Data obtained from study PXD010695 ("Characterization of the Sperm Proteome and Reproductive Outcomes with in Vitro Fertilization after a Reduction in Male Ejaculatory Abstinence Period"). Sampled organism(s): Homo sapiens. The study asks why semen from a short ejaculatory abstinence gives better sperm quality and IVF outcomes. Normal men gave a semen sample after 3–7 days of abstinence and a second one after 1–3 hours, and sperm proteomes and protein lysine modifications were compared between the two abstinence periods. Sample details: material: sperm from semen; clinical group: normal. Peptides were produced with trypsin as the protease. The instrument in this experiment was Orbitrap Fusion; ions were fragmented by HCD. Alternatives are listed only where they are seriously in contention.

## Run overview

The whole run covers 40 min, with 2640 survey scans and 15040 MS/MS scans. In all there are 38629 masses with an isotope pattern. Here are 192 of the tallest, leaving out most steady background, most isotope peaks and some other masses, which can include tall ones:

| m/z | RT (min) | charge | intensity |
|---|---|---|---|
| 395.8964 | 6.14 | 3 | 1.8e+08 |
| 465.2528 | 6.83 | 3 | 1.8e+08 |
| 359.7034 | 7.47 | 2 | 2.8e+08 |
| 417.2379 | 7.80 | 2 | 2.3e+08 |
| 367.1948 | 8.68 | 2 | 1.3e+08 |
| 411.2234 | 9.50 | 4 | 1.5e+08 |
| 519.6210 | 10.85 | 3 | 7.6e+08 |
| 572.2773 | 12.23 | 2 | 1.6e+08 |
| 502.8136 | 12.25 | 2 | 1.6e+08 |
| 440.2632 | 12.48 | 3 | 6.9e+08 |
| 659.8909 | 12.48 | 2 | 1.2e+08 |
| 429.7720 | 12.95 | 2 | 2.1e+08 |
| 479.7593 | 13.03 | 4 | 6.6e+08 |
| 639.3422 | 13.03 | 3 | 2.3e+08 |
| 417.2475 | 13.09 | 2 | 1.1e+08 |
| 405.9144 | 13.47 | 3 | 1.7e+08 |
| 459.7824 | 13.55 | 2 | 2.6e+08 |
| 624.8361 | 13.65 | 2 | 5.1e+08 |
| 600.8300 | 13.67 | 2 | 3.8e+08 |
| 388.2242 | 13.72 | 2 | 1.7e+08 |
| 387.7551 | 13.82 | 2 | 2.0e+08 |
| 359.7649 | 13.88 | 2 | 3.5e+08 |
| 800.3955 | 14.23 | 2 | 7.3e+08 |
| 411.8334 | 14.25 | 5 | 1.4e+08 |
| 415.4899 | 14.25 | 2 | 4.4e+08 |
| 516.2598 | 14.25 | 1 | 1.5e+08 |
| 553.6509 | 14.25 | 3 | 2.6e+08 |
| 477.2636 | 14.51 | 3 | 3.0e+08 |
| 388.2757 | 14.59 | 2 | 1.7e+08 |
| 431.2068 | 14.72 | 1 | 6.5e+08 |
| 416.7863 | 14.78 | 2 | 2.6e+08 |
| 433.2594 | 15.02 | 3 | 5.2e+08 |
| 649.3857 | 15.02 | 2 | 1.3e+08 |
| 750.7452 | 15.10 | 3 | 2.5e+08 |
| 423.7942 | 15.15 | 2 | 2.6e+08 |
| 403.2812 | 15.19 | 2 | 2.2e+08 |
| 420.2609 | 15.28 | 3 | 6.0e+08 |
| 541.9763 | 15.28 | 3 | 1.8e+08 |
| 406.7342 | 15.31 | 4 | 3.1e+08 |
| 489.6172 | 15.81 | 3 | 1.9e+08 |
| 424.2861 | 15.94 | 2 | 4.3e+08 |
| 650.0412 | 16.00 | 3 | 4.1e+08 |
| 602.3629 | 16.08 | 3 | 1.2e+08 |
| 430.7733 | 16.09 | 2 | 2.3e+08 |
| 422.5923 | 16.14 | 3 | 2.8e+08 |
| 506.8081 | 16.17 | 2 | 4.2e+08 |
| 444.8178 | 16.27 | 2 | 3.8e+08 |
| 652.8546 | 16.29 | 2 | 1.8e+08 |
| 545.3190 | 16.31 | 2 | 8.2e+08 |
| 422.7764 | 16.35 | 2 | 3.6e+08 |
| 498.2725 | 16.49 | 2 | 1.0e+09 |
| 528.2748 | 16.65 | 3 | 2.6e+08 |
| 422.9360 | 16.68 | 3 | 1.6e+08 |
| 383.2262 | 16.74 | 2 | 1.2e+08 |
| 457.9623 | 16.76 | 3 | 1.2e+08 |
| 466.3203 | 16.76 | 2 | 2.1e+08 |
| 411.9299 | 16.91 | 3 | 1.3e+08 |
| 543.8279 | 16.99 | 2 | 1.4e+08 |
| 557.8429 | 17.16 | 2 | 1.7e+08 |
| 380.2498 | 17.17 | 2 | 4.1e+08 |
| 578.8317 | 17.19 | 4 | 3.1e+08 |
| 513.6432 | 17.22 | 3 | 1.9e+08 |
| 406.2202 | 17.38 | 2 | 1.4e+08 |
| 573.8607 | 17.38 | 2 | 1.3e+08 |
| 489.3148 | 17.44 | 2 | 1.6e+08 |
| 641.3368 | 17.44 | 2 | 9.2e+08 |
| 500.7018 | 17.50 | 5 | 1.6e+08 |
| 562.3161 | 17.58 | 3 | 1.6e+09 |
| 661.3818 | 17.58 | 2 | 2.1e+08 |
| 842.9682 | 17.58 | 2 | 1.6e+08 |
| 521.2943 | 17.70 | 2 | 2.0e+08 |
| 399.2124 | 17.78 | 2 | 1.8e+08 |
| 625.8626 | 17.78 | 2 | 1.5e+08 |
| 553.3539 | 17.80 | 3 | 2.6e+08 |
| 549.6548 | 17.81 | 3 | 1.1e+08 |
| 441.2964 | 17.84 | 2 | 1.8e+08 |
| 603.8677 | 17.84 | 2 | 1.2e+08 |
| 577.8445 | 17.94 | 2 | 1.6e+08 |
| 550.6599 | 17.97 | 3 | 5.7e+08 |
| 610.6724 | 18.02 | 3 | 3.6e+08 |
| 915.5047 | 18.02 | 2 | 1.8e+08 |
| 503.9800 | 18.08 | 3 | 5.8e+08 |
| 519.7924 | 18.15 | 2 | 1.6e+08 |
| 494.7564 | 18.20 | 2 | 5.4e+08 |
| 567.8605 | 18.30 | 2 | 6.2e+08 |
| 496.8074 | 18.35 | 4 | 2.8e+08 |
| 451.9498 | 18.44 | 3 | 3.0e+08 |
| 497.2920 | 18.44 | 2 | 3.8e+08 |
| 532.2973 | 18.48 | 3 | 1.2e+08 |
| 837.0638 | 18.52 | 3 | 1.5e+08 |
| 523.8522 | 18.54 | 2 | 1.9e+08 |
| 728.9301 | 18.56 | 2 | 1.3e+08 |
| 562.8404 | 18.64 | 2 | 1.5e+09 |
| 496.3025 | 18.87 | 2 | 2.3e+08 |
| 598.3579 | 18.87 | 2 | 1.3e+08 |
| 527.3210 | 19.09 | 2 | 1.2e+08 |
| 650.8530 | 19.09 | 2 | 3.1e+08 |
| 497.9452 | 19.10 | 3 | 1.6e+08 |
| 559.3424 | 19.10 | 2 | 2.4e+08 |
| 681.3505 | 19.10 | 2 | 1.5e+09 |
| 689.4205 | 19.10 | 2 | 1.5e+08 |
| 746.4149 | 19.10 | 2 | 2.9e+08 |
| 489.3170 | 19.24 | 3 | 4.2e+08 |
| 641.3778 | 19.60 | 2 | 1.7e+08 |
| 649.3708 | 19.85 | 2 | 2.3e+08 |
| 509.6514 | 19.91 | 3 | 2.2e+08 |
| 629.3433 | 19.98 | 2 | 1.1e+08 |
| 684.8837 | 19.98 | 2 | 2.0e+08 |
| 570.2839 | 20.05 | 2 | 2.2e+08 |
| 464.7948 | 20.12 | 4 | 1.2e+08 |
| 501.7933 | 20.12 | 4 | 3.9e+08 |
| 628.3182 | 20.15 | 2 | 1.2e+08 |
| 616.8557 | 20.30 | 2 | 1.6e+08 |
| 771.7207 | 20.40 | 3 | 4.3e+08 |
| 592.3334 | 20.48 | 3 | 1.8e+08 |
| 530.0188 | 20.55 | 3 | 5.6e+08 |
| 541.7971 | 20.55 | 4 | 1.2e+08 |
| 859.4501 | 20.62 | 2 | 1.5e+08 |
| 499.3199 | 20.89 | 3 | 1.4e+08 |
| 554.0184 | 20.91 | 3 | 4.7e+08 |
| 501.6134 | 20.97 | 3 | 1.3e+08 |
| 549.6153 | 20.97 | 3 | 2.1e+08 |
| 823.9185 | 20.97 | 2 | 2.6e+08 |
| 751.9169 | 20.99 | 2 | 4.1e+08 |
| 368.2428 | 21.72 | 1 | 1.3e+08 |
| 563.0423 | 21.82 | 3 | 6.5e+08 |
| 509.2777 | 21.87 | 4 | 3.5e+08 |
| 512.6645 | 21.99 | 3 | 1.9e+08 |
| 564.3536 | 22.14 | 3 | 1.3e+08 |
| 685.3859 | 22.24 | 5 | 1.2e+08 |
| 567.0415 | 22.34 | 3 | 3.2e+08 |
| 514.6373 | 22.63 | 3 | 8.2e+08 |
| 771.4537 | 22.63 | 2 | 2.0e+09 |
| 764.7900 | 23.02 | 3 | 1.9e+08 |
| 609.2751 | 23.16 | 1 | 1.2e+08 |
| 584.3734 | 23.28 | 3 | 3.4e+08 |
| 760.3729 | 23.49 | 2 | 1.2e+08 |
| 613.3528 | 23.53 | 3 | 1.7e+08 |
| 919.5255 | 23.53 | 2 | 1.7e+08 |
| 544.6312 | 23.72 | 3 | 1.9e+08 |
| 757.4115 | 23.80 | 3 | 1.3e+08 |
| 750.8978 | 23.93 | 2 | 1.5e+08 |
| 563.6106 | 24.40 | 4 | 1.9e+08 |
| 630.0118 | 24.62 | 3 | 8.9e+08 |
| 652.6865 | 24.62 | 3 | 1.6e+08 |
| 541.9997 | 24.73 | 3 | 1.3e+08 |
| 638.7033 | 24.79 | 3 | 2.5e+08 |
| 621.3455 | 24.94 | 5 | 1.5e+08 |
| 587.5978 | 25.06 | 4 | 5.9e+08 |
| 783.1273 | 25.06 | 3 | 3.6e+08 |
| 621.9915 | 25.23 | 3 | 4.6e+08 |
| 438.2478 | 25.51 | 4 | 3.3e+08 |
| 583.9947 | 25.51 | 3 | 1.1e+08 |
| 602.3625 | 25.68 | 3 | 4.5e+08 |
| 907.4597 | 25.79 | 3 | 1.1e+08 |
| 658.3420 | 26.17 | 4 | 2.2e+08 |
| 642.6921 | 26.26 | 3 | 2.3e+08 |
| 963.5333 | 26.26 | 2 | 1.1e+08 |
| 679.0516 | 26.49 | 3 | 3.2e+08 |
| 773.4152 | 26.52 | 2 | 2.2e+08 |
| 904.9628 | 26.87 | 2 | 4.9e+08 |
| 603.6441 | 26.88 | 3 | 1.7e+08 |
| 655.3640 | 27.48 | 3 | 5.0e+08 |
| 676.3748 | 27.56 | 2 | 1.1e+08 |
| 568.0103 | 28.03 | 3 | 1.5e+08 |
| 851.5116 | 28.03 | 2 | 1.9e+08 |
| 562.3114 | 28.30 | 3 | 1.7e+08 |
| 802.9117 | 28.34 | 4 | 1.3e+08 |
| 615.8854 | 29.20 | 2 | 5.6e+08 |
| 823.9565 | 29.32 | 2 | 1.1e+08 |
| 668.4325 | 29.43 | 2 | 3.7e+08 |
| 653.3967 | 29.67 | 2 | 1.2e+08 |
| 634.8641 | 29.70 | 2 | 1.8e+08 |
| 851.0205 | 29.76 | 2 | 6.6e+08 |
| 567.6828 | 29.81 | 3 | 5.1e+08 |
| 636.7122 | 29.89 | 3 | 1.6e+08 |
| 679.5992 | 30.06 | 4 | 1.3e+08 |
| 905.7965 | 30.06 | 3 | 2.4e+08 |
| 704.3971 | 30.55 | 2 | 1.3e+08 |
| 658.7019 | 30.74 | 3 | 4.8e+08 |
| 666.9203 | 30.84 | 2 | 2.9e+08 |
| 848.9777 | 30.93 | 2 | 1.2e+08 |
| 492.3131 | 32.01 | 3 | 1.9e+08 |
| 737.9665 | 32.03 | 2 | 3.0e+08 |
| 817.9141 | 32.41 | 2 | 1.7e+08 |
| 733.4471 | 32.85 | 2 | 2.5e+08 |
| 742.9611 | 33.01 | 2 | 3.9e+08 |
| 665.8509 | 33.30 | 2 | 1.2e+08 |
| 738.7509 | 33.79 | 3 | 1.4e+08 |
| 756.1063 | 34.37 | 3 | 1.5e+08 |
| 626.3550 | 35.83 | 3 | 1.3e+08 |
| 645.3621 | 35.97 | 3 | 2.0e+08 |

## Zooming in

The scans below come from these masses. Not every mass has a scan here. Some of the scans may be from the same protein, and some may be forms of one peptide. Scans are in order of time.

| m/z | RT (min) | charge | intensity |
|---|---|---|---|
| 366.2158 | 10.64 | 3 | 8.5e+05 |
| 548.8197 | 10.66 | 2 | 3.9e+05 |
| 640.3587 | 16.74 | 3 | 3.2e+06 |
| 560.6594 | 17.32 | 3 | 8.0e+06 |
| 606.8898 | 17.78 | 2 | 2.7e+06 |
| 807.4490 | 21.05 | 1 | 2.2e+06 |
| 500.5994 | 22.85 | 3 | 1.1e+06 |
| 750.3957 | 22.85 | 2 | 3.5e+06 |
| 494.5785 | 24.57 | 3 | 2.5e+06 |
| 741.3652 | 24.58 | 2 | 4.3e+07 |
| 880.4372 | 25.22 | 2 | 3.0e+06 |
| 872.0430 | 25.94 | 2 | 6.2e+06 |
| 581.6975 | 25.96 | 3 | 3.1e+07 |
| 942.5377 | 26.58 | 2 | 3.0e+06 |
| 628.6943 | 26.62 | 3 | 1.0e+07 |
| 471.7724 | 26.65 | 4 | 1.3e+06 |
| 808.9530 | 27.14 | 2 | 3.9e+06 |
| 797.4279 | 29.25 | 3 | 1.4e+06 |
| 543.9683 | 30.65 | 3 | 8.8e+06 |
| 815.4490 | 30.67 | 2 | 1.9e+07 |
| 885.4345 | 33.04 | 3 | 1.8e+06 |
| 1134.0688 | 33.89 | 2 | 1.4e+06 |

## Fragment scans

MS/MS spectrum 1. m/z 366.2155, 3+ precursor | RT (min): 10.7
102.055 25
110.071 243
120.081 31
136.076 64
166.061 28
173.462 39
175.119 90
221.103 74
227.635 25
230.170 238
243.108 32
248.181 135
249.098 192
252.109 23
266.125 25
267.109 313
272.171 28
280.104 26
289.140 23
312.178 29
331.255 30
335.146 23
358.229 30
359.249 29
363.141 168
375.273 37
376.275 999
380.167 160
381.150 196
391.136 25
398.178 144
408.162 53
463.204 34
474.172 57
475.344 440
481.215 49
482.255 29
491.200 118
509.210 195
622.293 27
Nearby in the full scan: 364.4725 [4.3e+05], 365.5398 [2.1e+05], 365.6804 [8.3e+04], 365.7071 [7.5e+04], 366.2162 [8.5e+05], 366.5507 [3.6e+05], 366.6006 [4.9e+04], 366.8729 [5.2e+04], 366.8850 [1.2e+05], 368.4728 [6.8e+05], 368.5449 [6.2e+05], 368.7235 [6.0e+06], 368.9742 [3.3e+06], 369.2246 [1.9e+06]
Peaks accounted for: 376.28: y1; 475.34: y2; 267.11: b2; 381.15: b3; 509.21: b4; 622.29: b5; 359.25: y1-NH3; 249.10: b2-H2O; 363.14: b3-H2O; 491.20: b4-H2O; 102.06: a1; 481.22: a4; 243.11: internal NQ; 252.11: internal HN; 380.17: internal HNQ; 110.07: imm H; 230.17: cleaved tag
Suggested sequence: EHNQLVK(tmt) 98%
From: Coiled-coil domain-containing protein 146 (CCDC146, Q8IYE0)

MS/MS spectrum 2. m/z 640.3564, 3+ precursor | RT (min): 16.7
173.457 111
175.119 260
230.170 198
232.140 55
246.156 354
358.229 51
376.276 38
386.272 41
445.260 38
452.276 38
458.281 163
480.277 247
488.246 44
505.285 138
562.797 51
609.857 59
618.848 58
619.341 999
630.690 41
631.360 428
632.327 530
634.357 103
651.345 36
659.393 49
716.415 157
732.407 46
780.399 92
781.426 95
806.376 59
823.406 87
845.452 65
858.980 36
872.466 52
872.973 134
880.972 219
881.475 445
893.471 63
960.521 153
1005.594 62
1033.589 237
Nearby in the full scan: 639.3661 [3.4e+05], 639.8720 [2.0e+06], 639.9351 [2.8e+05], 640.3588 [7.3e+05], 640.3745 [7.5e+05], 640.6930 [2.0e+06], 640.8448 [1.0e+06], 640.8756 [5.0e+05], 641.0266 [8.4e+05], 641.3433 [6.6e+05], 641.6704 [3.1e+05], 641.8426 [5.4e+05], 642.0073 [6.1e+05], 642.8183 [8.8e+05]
Peaks accounted for: 175.12: y1; 488.25: y4; 480.28: y6(2+); 781.43: y12(2+); 358.23: b1; 445.26: b2; 732.41: b5; 960.52: b7; 659.39: b8(2+); 716.42: b9(2+); 872.97: b12(2+); 634.36: precursor-H2O(3+); 230.17: cleaved tag
Suggested sequence: (tmt)-QSLSSIDK(tmt)NPSER 99%
From: Brefeldin A-inhibited guanine nucleotide-exchange protein 2 (ARFGEF2, Q9Y6D5)

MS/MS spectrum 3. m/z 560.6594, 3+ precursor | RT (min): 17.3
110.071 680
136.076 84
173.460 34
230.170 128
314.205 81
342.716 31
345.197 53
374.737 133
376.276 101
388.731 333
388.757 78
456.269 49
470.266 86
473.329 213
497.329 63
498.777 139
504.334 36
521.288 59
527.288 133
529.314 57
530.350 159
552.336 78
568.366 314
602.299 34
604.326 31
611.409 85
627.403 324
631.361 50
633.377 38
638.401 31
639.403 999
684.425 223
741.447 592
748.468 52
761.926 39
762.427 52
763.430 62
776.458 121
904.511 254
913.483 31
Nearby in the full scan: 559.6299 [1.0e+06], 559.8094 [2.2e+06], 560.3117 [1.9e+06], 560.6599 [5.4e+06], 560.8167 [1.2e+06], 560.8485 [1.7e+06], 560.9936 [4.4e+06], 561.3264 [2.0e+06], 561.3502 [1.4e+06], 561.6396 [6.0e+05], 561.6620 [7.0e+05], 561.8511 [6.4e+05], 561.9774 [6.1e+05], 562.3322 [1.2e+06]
Peaks accounted for: 376.28: y1; 473.33: y2; 530.35: y3; 627.40: y4; 314.21: y4(2+); 684.43: y5; 342.72: y5(2+); 741.45: y6; 904.51: y7; 521.29: y8(2+); 497.33: b3; 568.37: b4; 639.40: b5; 776.46: b6; 388.73: b6(2+); 470.27: b7(2+); 498.78: b8(2+); 527.29: b9(2+); 604.33: b11(2+); 611.41: a5; 748.47: a6; 110.07: imm H; 136.08: imm Y; 230.17: cleaved tag
Suggested sequence: (tmt)-GPIAAHYGGPGPK(tmt) 99%
From: Ciliary microtubule associated protein 1B (CIMAP1B, A8MYP8)

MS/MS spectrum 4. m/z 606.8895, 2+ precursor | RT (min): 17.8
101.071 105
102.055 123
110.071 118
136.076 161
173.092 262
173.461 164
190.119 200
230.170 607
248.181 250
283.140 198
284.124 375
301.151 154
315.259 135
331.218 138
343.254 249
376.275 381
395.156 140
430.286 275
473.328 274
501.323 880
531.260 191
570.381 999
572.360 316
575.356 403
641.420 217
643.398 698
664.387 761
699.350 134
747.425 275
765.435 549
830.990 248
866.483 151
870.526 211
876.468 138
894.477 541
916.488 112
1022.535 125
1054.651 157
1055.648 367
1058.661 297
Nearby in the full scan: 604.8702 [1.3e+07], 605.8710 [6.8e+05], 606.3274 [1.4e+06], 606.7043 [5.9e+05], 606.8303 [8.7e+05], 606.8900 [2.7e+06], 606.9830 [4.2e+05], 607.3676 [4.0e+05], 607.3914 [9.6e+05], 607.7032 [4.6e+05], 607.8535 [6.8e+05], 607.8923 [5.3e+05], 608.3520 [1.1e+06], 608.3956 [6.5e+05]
Peaks accounted for: 376.28: y1; 473.33: y2; 570.38: y3; 641.42: y4; 870.53: y7; 343.25: b1; 501.32: b3; 572.36: b4; 643.40: b5; 315.26: a1; 301.15: internal GTAA; 230.17: cleaved tag
Suggested sequence: (tmt)-LGTAAPPK(tmt) 99%
From: Brefeldin A-inhibited guanine nucleotide-exchange protein 2 (ARFGEF2, Q9Y6D5)

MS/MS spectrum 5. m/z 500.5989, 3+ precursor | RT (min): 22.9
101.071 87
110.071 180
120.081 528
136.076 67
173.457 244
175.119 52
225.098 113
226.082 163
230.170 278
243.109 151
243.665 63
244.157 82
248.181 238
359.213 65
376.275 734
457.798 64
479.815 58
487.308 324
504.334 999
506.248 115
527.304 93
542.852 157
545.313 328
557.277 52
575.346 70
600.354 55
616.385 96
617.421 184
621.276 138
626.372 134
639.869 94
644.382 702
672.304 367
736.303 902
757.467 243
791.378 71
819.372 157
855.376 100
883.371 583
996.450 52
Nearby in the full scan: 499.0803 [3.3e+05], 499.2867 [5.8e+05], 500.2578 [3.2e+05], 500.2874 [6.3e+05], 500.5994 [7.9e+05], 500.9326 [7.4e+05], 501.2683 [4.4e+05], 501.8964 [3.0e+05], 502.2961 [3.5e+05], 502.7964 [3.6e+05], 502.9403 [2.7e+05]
Peaks accounted for: 376.28: y1; 504.33: y2; 617.42: y3; 359.21: b1; 506.25: b2; 621.28: b3; 736.30: b4; 883.37: b5; 996.45: b6; 487.31: y2-NH3; 244.16: y2-NH3(2+); 557.28: b3-CH4SO; 672.30: b4-CH4SO; 819.37: b5-CH4SO; 855.38: a5; 101.07: imm Q; 120.08: imm F; 230.17: cleaved tag
Suggested sequence: (tmt)-EM(ox)DDFLQK(tmt) 99%
From: Phosphomannomutase 2 (PMM2, O15305)

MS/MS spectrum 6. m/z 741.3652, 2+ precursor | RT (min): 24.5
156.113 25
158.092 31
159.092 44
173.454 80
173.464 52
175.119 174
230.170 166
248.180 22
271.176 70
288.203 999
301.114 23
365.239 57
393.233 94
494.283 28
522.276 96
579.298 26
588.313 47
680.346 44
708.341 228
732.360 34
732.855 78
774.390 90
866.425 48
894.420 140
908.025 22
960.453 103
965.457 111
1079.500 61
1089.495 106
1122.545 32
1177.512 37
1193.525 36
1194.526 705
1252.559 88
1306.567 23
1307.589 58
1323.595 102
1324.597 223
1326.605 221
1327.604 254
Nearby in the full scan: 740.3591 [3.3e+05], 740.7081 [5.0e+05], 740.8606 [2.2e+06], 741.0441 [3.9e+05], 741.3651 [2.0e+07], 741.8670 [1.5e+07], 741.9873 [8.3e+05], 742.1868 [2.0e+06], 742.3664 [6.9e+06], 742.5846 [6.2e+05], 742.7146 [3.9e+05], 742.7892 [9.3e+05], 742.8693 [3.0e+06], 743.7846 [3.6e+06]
Peaks accounted for: 175.12: y1; 288.20: y2; 588.31: y5; 774.39: y6; 960.45: y8; 1089.50: y9; 393.23: b1; 522.28: b2; 579.30: b3; 708.34: b4; 894.42: b5; 965.46: b6; 1079.50: b7; 1194.53: b8; 158.09: y1-NH3; 271.18: y2-NH3; 365.24: a1; 494.28: a2; 680.35: a4; 866.43: a5; 732.36: precursor-H2O(2+); 732.86: precursor-NH3(2+); 301.11: internal AND; 159.09: imm W; 230.17: cleaved tag
Suggested sequence: (tmt)-YEGEWANDLR 99%
From: Radial spoke head 1 homolog (RSPH1, Q8WYR4)

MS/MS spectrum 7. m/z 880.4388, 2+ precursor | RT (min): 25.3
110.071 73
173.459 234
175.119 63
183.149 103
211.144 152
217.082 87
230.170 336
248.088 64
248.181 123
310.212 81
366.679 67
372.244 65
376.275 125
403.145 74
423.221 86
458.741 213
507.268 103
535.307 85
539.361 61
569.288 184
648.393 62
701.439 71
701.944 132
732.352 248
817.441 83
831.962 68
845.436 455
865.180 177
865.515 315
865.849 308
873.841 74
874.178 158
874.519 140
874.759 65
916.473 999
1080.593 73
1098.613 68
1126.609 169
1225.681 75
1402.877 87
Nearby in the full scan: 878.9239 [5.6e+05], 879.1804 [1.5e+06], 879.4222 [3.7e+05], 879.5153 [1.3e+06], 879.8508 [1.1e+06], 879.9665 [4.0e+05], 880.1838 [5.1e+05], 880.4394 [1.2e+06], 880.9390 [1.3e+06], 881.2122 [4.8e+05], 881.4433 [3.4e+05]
Peaks accounted for: 248.09: y2; 569.29: b3; 732.35: b4; 845.44: b5; 916.47: b6; 507.27: b7(2+); 1126.61: b8; 1225.68: b9; 817.44: a5; 1098.61: a8; 310.21: internal PLV; 403.15: internal TDAD; 110.07: imm H; 230.17: cleaved tag
Suggested sequence: (tmt)-HSDYLAPLVTDADN 99%
From: Ciliary microtubule associated protein 1B (CIMAP1B, A8MYP8)

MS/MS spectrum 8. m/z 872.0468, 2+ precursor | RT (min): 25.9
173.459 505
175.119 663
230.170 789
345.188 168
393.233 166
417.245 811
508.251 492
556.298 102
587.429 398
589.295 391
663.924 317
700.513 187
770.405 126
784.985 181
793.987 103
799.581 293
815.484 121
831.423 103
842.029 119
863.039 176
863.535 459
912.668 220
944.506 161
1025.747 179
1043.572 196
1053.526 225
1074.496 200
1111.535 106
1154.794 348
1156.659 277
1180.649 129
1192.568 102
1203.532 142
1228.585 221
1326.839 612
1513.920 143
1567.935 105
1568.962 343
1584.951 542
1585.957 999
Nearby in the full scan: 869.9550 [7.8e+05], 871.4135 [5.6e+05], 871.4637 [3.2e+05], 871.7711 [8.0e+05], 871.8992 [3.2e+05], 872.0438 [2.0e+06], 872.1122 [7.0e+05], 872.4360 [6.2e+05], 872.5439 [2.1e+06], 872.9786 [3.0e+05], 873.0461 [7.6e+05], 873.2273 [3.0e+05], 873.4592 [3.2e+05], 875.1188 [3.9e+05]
Peaks accounted for: 175.12: y1; 417.25: y3; 589.30: y5; 831.42: y7; 944.51: y8; 1043.57: y9; 1156.66: y10; 587.43: b1; 700.51: b2; 799.58: b3; 912.67: b4; 1025.75: b5; 1154.79: b6; 1326.84: b8; 663.92: b8(2+); 1568.96: b10; 784.99: b10(2+); 863.04: precursor-H2O(2+); 863.54: precursor-NH3(2+); 230.17: cleaved tag
Suggested sequence: (tmt)-K(tmt)LVIIEGDLER 99%
From: Isoform 2 of Tropomyosin alpha-3 chain (TPM3, P06753-2) (or a close relative)

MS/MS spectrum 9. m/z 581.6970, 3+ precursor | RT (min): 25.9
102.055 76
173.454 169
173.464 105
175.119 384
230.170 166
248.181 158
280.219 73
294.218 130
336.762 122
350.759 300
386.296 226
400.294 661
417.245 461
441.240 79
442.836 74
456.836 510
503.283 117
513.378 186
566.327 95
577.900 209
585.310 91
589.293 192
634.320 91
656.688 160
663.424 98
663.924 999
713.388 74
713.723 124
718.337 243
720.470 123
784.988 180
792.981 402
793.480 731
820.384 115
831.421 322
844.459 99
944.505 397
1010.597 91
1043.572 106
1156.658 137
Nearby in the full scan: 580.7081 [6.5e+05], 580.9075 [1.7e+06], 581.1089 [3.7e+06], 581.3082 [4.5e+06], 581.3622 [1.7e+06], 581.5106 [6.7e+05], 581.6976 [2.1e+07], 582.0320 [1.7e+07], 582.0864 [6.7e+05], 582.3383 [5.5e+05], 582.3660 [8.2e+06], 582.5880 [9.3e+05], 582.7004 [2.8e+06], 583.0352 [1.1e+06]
The same neutral mass as scan 8, in a different charge state and at about the same time. Recurring here: scan 8's b10(2+), y1, y3, y5, y7, y8, y9 and y10.
Peaks accounted for: 175.12: y1; 417.25: y3; 589.29: y5; 718.34: y6; 831.42: y7; 944.51: y8; 1043.57: y9; 1156.66: y10; 294.22: b1(2+); 350.76: b2(2+); 400.29: b3(2+); 456.84: b4(2+); 513.38: b5(2+); 577.90: b6(2+); 663.92: b8(2+); 720.47: b9(2+); 784.99: b10(2+); 102.06: imm E; 230.17: cleaved tag
Suggested sequence: (tmt)-K(tmt)LVIIEGDLER 99%
From: Isoform 2 of Tropomyosin alpha-3 chain (TPM3, P06753-2) (or a close relative)

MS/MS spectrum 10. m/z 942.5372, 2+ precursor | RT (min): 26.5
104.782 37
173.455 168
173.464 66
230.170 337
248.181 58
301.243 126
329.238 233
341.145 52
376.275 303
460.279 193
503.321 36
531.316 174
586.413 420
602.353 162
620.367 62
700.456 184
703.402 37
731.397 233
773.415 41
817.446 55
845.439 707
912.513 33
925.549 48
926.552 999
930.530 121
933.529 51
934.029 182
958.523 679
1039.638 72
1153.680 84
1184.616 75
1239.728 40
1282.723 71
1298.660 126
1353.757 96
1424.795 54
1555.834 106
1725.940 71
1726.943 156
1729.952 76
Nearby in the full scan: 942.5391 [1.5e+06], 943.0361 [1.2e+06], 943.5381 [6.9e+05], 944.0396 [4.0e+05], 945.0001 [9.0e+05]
Peaks accounted for: 376.28: y1; 586.41: y3; 700.46: y4; 926.55: y6; 1039.64: y7; 1153.68: y8; 1282.72: y9; 1353.76: y10; 1424.80: y11; 1555.83: y12; 329.24: b1; 460.28: b2; 531.32: b3; 602.35: b4; 731.40: b5; 845.44: b6; 958.52: b7; 1184.62: b9; 1298.66: b10; 301.24: a1; 503.32: a3; 703.40: a5; 817.45: a6; 930.53: a7; 933.53: precursor-H2O(2+); 934.03: precursor-NH3(2+); 341.15: internal PEN; 230.17: cleaved tag
Suggested sequence: (tmt)-VMAAENIPENPLK(tmt) 99%
From: Signal transducer and activator of transcription 1-alpha/beta (STAT1, P42224)

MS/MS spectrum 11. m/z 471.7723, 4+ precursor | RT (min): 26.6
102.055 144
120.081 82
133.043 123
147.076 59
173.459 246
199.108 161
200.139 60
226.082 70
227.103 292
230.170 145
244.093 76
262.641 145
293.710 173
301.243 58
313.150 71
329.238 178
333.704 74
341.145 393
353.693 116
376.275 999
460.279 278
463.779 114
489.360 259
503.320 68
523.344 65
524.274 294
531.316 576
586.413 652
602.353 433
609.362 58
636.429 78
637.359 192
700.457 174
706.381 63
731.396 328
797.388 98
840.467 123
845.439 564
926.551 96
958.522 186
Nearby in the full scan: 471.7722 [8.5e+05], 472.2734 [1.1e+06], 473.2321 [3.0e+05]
Same neutral mass as scan 10, at another charge and at about the same time. Recurring here: scan 10's b4, b5, b6, b7, y1, y3, y4 and y6.
Peaks accounted for: 376.28: y1; 489.36: y2; 586.41: y3; 293.71: y3(2+); 700.46: y4; 926.55: y6; 463.78: y6(2+); 329.24: b1; 460.28: b2; 531.32: b3; 602.35: b4; 731.40: b5; 845.44: b6; 958.52: b7; 301.24: a1; 503.32: a3; 199.11: internal PE-CO; 226.08: internal EN-H2O; 227.10: internal PE; 244.09: internal EN; 341.15: internal PEN; 102.06: imm E; 230.17: cleaved tag
Suggested sequence: (tmt)-VMAAENIPENPLK(tmt) 99%
From: Signal transducer and activator of transcription 1-alpha/beta (STAT1, P42224)

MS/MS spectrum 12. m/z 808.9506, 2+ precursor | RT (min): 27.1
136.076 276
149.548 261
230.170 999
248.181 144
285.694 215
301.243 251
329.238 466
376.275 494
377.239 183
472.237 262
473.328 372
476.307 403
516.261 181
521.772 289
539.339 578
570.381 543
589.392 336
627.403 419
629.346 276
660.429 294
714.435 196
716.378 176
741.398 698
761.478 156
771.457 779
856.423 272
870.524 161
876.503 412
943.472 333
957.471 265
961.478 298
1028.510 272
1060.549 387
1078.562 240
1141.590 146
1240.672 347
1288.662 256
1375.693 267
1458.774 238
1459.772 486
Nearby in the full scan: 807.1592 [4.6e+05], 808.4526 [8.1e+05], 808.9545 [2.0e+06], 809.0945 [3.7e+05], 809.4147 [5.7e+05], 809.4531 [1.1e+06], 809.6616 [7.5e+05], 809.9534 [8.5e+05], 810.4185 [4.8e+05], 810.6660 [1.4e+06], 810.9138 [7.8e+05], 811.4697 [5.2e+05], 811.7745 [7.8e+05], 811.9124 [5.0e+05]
Peaks accounted for: 376.28: y1; 539.34: y2; 741.40: y4; 856.42: y5; 957.47: y6; 1028.51: y7; 1141.59: y8; 1288.66: y9; 329.24: b1; 476.31: b2; 589.39: b3; 660.43: b4; 761.48: b5; 876.50: b6; 1078.56: b8; 1060.55: b8-H2O; 301.24: a1; 136.08: imm Y; 230.17: cleaved tag
Suggested sequence: (tmt)-VFLATN(deam)SDYK(tmt) 99%
From: Cytosolic purine 5'-nucleotidase (NT5C2, P49902)

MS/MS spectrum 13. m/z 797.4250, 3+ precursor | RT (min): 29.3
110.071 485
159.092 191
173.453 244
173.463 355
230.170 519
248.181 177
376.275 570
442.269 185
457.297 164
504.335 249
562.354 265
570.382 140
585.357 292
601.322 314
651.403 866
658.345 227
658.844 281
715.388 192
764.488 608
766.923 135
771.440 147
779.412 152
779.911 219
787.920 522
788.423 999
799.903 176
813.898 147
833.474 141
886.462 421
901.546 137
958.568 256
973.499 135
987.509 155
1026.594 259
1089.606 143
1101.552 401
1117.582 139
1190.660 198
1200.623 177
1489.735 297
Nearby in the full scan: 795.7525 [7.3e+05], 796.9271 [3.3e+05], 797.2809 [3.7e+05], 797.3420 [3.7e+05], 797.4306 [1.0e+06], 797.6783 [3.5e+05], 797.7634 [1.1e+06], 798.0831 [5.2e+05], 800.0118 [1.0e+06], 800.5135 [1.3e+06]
Peaks accounted for: 376.28: y1; 504.34: y2; 651.40: y3; 764.49: y4; 901.55: y5; 958.57: y6; 1089.61: y7; 1190.66: y8; 457.30: b2; 585.36: b3; 771.44: b4; 886.46: b5; 973.50: b6; 1101.55: b7; 1200.62: b8; 1489.74: b11; 813.90: b12(2+); 110.07: imm H; 159.09: imm W; 230.17: cleaved tag
Suggested sequence: (tmt)-VQQWDSQVTMGHLFQK(tmt) 99%
From: Active breakpoint cluster region-related protein (ABR, Q12979)

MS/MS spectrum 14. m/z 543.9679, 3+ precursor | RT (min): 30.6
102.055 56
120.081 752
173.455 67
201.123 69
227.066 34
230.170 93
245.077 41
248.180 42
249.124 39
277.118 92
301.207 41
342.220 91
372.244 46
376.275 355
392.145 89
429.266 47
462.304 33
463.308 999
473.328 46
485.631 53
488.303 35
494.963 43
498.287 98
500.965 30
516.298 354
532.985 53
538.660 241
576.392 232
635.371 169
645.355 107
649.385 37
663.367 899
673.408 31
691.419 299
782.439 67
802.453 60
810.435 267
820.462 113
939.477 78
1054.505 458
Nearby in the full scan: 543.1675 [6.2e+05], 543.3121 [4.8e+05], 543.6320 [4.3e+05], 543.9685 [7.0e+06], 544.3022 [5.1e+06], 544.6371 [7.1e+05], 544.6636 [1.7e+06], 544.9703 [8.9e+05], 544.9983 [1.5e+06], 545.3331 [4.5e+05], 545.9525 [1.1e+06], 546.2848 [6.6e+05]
Peaks accounted for: 376.28: y1; 463.31: y2; 576.39: y3; 691.42: y4; 820.46: y5; 301.21: b1; 372.24: b2; 429.27: b3; 516.30: b4; 663.37: b5; 810.44: b6; 939.48: b7; 1054.51: b8; 673.41: y4-H2O; 802.45: y5-H2O; 498.29: b4-H2O; 645.36: b5-H2O; 488.30: a4; 635.37: a5; 782.44: a6; 201.12: internal LS; 227.07: internal ED-H2O; 245.08: internal ED; 249.12: internal FE-CO; 277.12: internal FE; 392.15: internal FED; 102.06: imm E; 120.08: imm F; 230.17: cleaved tag
Suggested sequence: (tmt)-AAGSFFEDLSK(tmt) 99%
From: Ciliary microtubule associated protein 1B (CIMAP1B, A8MYP8)

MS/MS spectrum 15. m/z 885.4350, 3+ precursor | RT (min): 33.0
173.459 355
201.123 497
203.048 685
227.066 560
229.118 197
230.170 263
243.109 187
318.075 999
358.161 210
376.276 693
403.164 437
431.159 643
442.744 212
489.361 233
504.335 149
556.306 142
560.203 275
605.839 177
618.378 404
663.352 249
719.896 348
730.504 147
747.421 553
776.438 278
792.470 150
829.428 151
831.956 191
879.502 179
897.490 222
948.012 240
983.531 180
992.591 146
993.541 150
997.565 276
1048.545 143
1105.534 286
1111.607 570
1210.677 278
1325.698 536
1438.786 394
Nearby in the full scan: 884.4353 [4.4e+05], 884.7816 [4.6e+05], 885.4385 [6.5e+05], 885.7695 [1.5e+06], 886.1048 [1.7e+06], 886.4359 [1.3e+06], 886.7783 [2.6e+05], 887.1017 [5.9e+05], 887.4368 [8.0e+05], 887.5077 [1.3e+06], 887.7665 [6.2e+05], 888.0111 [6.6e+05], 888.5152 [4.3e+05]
Peaks accounted for: 376.28: y1; 504.34: y2; 618.38: y3; 747.42: y4; 442.74: y5(2+); 997.57: y6; 1111.61: y7; 556.31: y7(2+); 1210.68: y8; 605.84: y8(2+); 1325.70: y9; 663.35: y9(2+); 1438.79: y10; 719.90: y10(2+); 776.44: y11(2+); 897.49: y13(2+); 948.01: y14(2+); 983.53: y15(2+); 203.05: b1; 318.08: b2; 431.16: b3; 560.20: b4; 831.96: y12-NH3(2+); 403.16: a3; 201.12: internal DI-CO; 229.12: internal DI; 243.11: internal NQ; 358.16: internal DIE; 230.17: cleaved tag
Suggested sequence: (ac)-C(cam)DIEEATNQLLDVNLHENQK(tmt) 99%
From: tRNA (guanine(6)-N(2))-methyltransferase THUMP3 (THUMPD3, Q9BV44)

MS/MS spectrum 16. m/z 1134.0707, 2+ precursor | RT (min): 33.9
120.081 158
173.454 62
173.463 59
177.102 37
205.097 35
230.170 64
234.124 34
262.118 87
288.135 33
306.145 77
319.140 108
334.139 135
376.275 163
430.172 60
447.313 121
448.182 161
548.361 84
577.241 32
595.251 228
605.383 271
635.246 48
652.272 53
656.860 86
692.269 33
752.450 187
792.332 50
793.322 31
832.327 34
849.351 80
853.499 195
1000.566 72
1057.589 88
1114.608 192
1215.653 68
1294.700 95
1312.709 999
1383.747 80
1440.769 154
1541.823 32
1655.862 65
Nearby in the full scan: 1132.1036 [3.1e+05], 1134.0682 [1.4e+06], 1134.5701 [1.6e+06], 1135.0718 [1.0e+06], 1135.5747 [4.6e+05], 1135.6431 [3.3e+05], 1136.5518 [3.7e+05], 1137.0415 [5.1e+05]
Peaks accounted for: nothing assigned
Suggested sequence: no peptide assigned

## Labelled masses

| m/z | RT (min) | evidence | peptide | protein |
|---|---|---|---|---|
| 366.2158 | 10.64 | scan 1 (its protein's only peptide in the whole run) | EHNQLVK(tmt) | CCDC146 (rests on one peptide) |
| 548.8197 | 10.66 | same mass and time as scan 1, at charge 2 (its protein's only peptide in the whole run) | EHNQLVK(tmt) | CCDC146 (rests on one peptide) |
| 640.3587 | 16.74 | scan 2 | (tmt)-QSLSSIDK(tmt)NPSER | ARFGEF2 |
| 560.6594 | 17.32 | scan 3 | (tmt)-GPIAAHYGGPGPK(tmt) | CIMAP1B |
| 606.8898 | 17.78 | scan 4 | (tmt)-LGTAAPPK(tmt) | ARFGEF2 |
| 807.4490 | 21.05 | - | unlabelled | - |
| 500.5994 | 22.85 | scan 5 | (tmt)-EM(ox)DDFLQK(tmt) | PMM2 |
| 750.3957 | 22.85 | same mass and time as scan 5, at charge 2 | (tmt)-EM(ox)DDFLQK(tmt) | PMM2 |
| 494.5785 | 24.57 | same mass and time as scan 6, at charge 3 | (tmt)-YEGEWANDLR | RSPH1 |
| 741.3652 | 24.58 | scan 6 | (tmt)-YEGEWANDLR | RSPH1 |
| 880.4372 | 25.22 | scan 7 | (tmt)-HSDYLAPLVTDADN | CIMAP1B |
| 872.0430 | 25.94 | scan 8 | (tmt)-K(tmt)LVIIEGDLER | TPM3 (or a close relative) |
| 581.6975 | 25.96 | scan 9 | (tmt)-K(tmt)LVIIEGDLER | TPM3 (or a close relative) |
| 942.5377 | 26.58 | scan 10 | (tmt)-VMAAENIPENPLK(tmt) | STAT1 |
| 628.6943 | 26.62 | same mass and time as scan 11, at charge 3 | (tmt)-VMAAENIPENPLK(tmt) | STAT1 |
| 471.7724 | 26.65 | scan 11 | (tmt)-VMAAENIPENPLK(tmt) | STAT1 |
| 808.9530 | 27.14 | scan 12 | (tmt)-VFLATN(deam)SDYK(tmt) | NT5C2 |
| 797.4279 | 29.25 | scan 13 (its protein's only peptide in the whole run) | (tmt)-VQQWDSQVTMGHLFQK(tmt) | ABR (rests on one peptide) |
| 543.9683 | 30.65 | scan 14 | (tmt)-AAGSFFEDLSK(tmt) | CIMAP1B |
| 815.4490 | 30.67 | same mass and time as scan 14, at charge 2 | (tmt)-AAGSFFEDLSK(tmt) | CIMAP1B |
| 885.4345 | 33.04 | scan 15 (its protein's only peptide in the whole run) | (ac)-C(cam)DIEEATNQLLDVNLHENQK(tmt) | THUMPD3 (rests on one peptide) |
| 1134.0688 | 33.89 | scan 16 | unlabelled | - |

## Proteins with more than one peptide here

- Scans 2 and 4: 2 peptides of Brefeldin A-inhibited guanine nucleotide-exchange protein 2 (ARFGEF2, Q9Y6D5). These scans cover residues 52-59 and 1510-1522 of its 1785 residues.
- Scans 3, 7 and 14: 3 peptides of Ciliary microtubule associated protein 1B (CIMAP1B, A8MYP8). These scans cover residues 17-29, 170-180 and 240-253 of its 253 residues.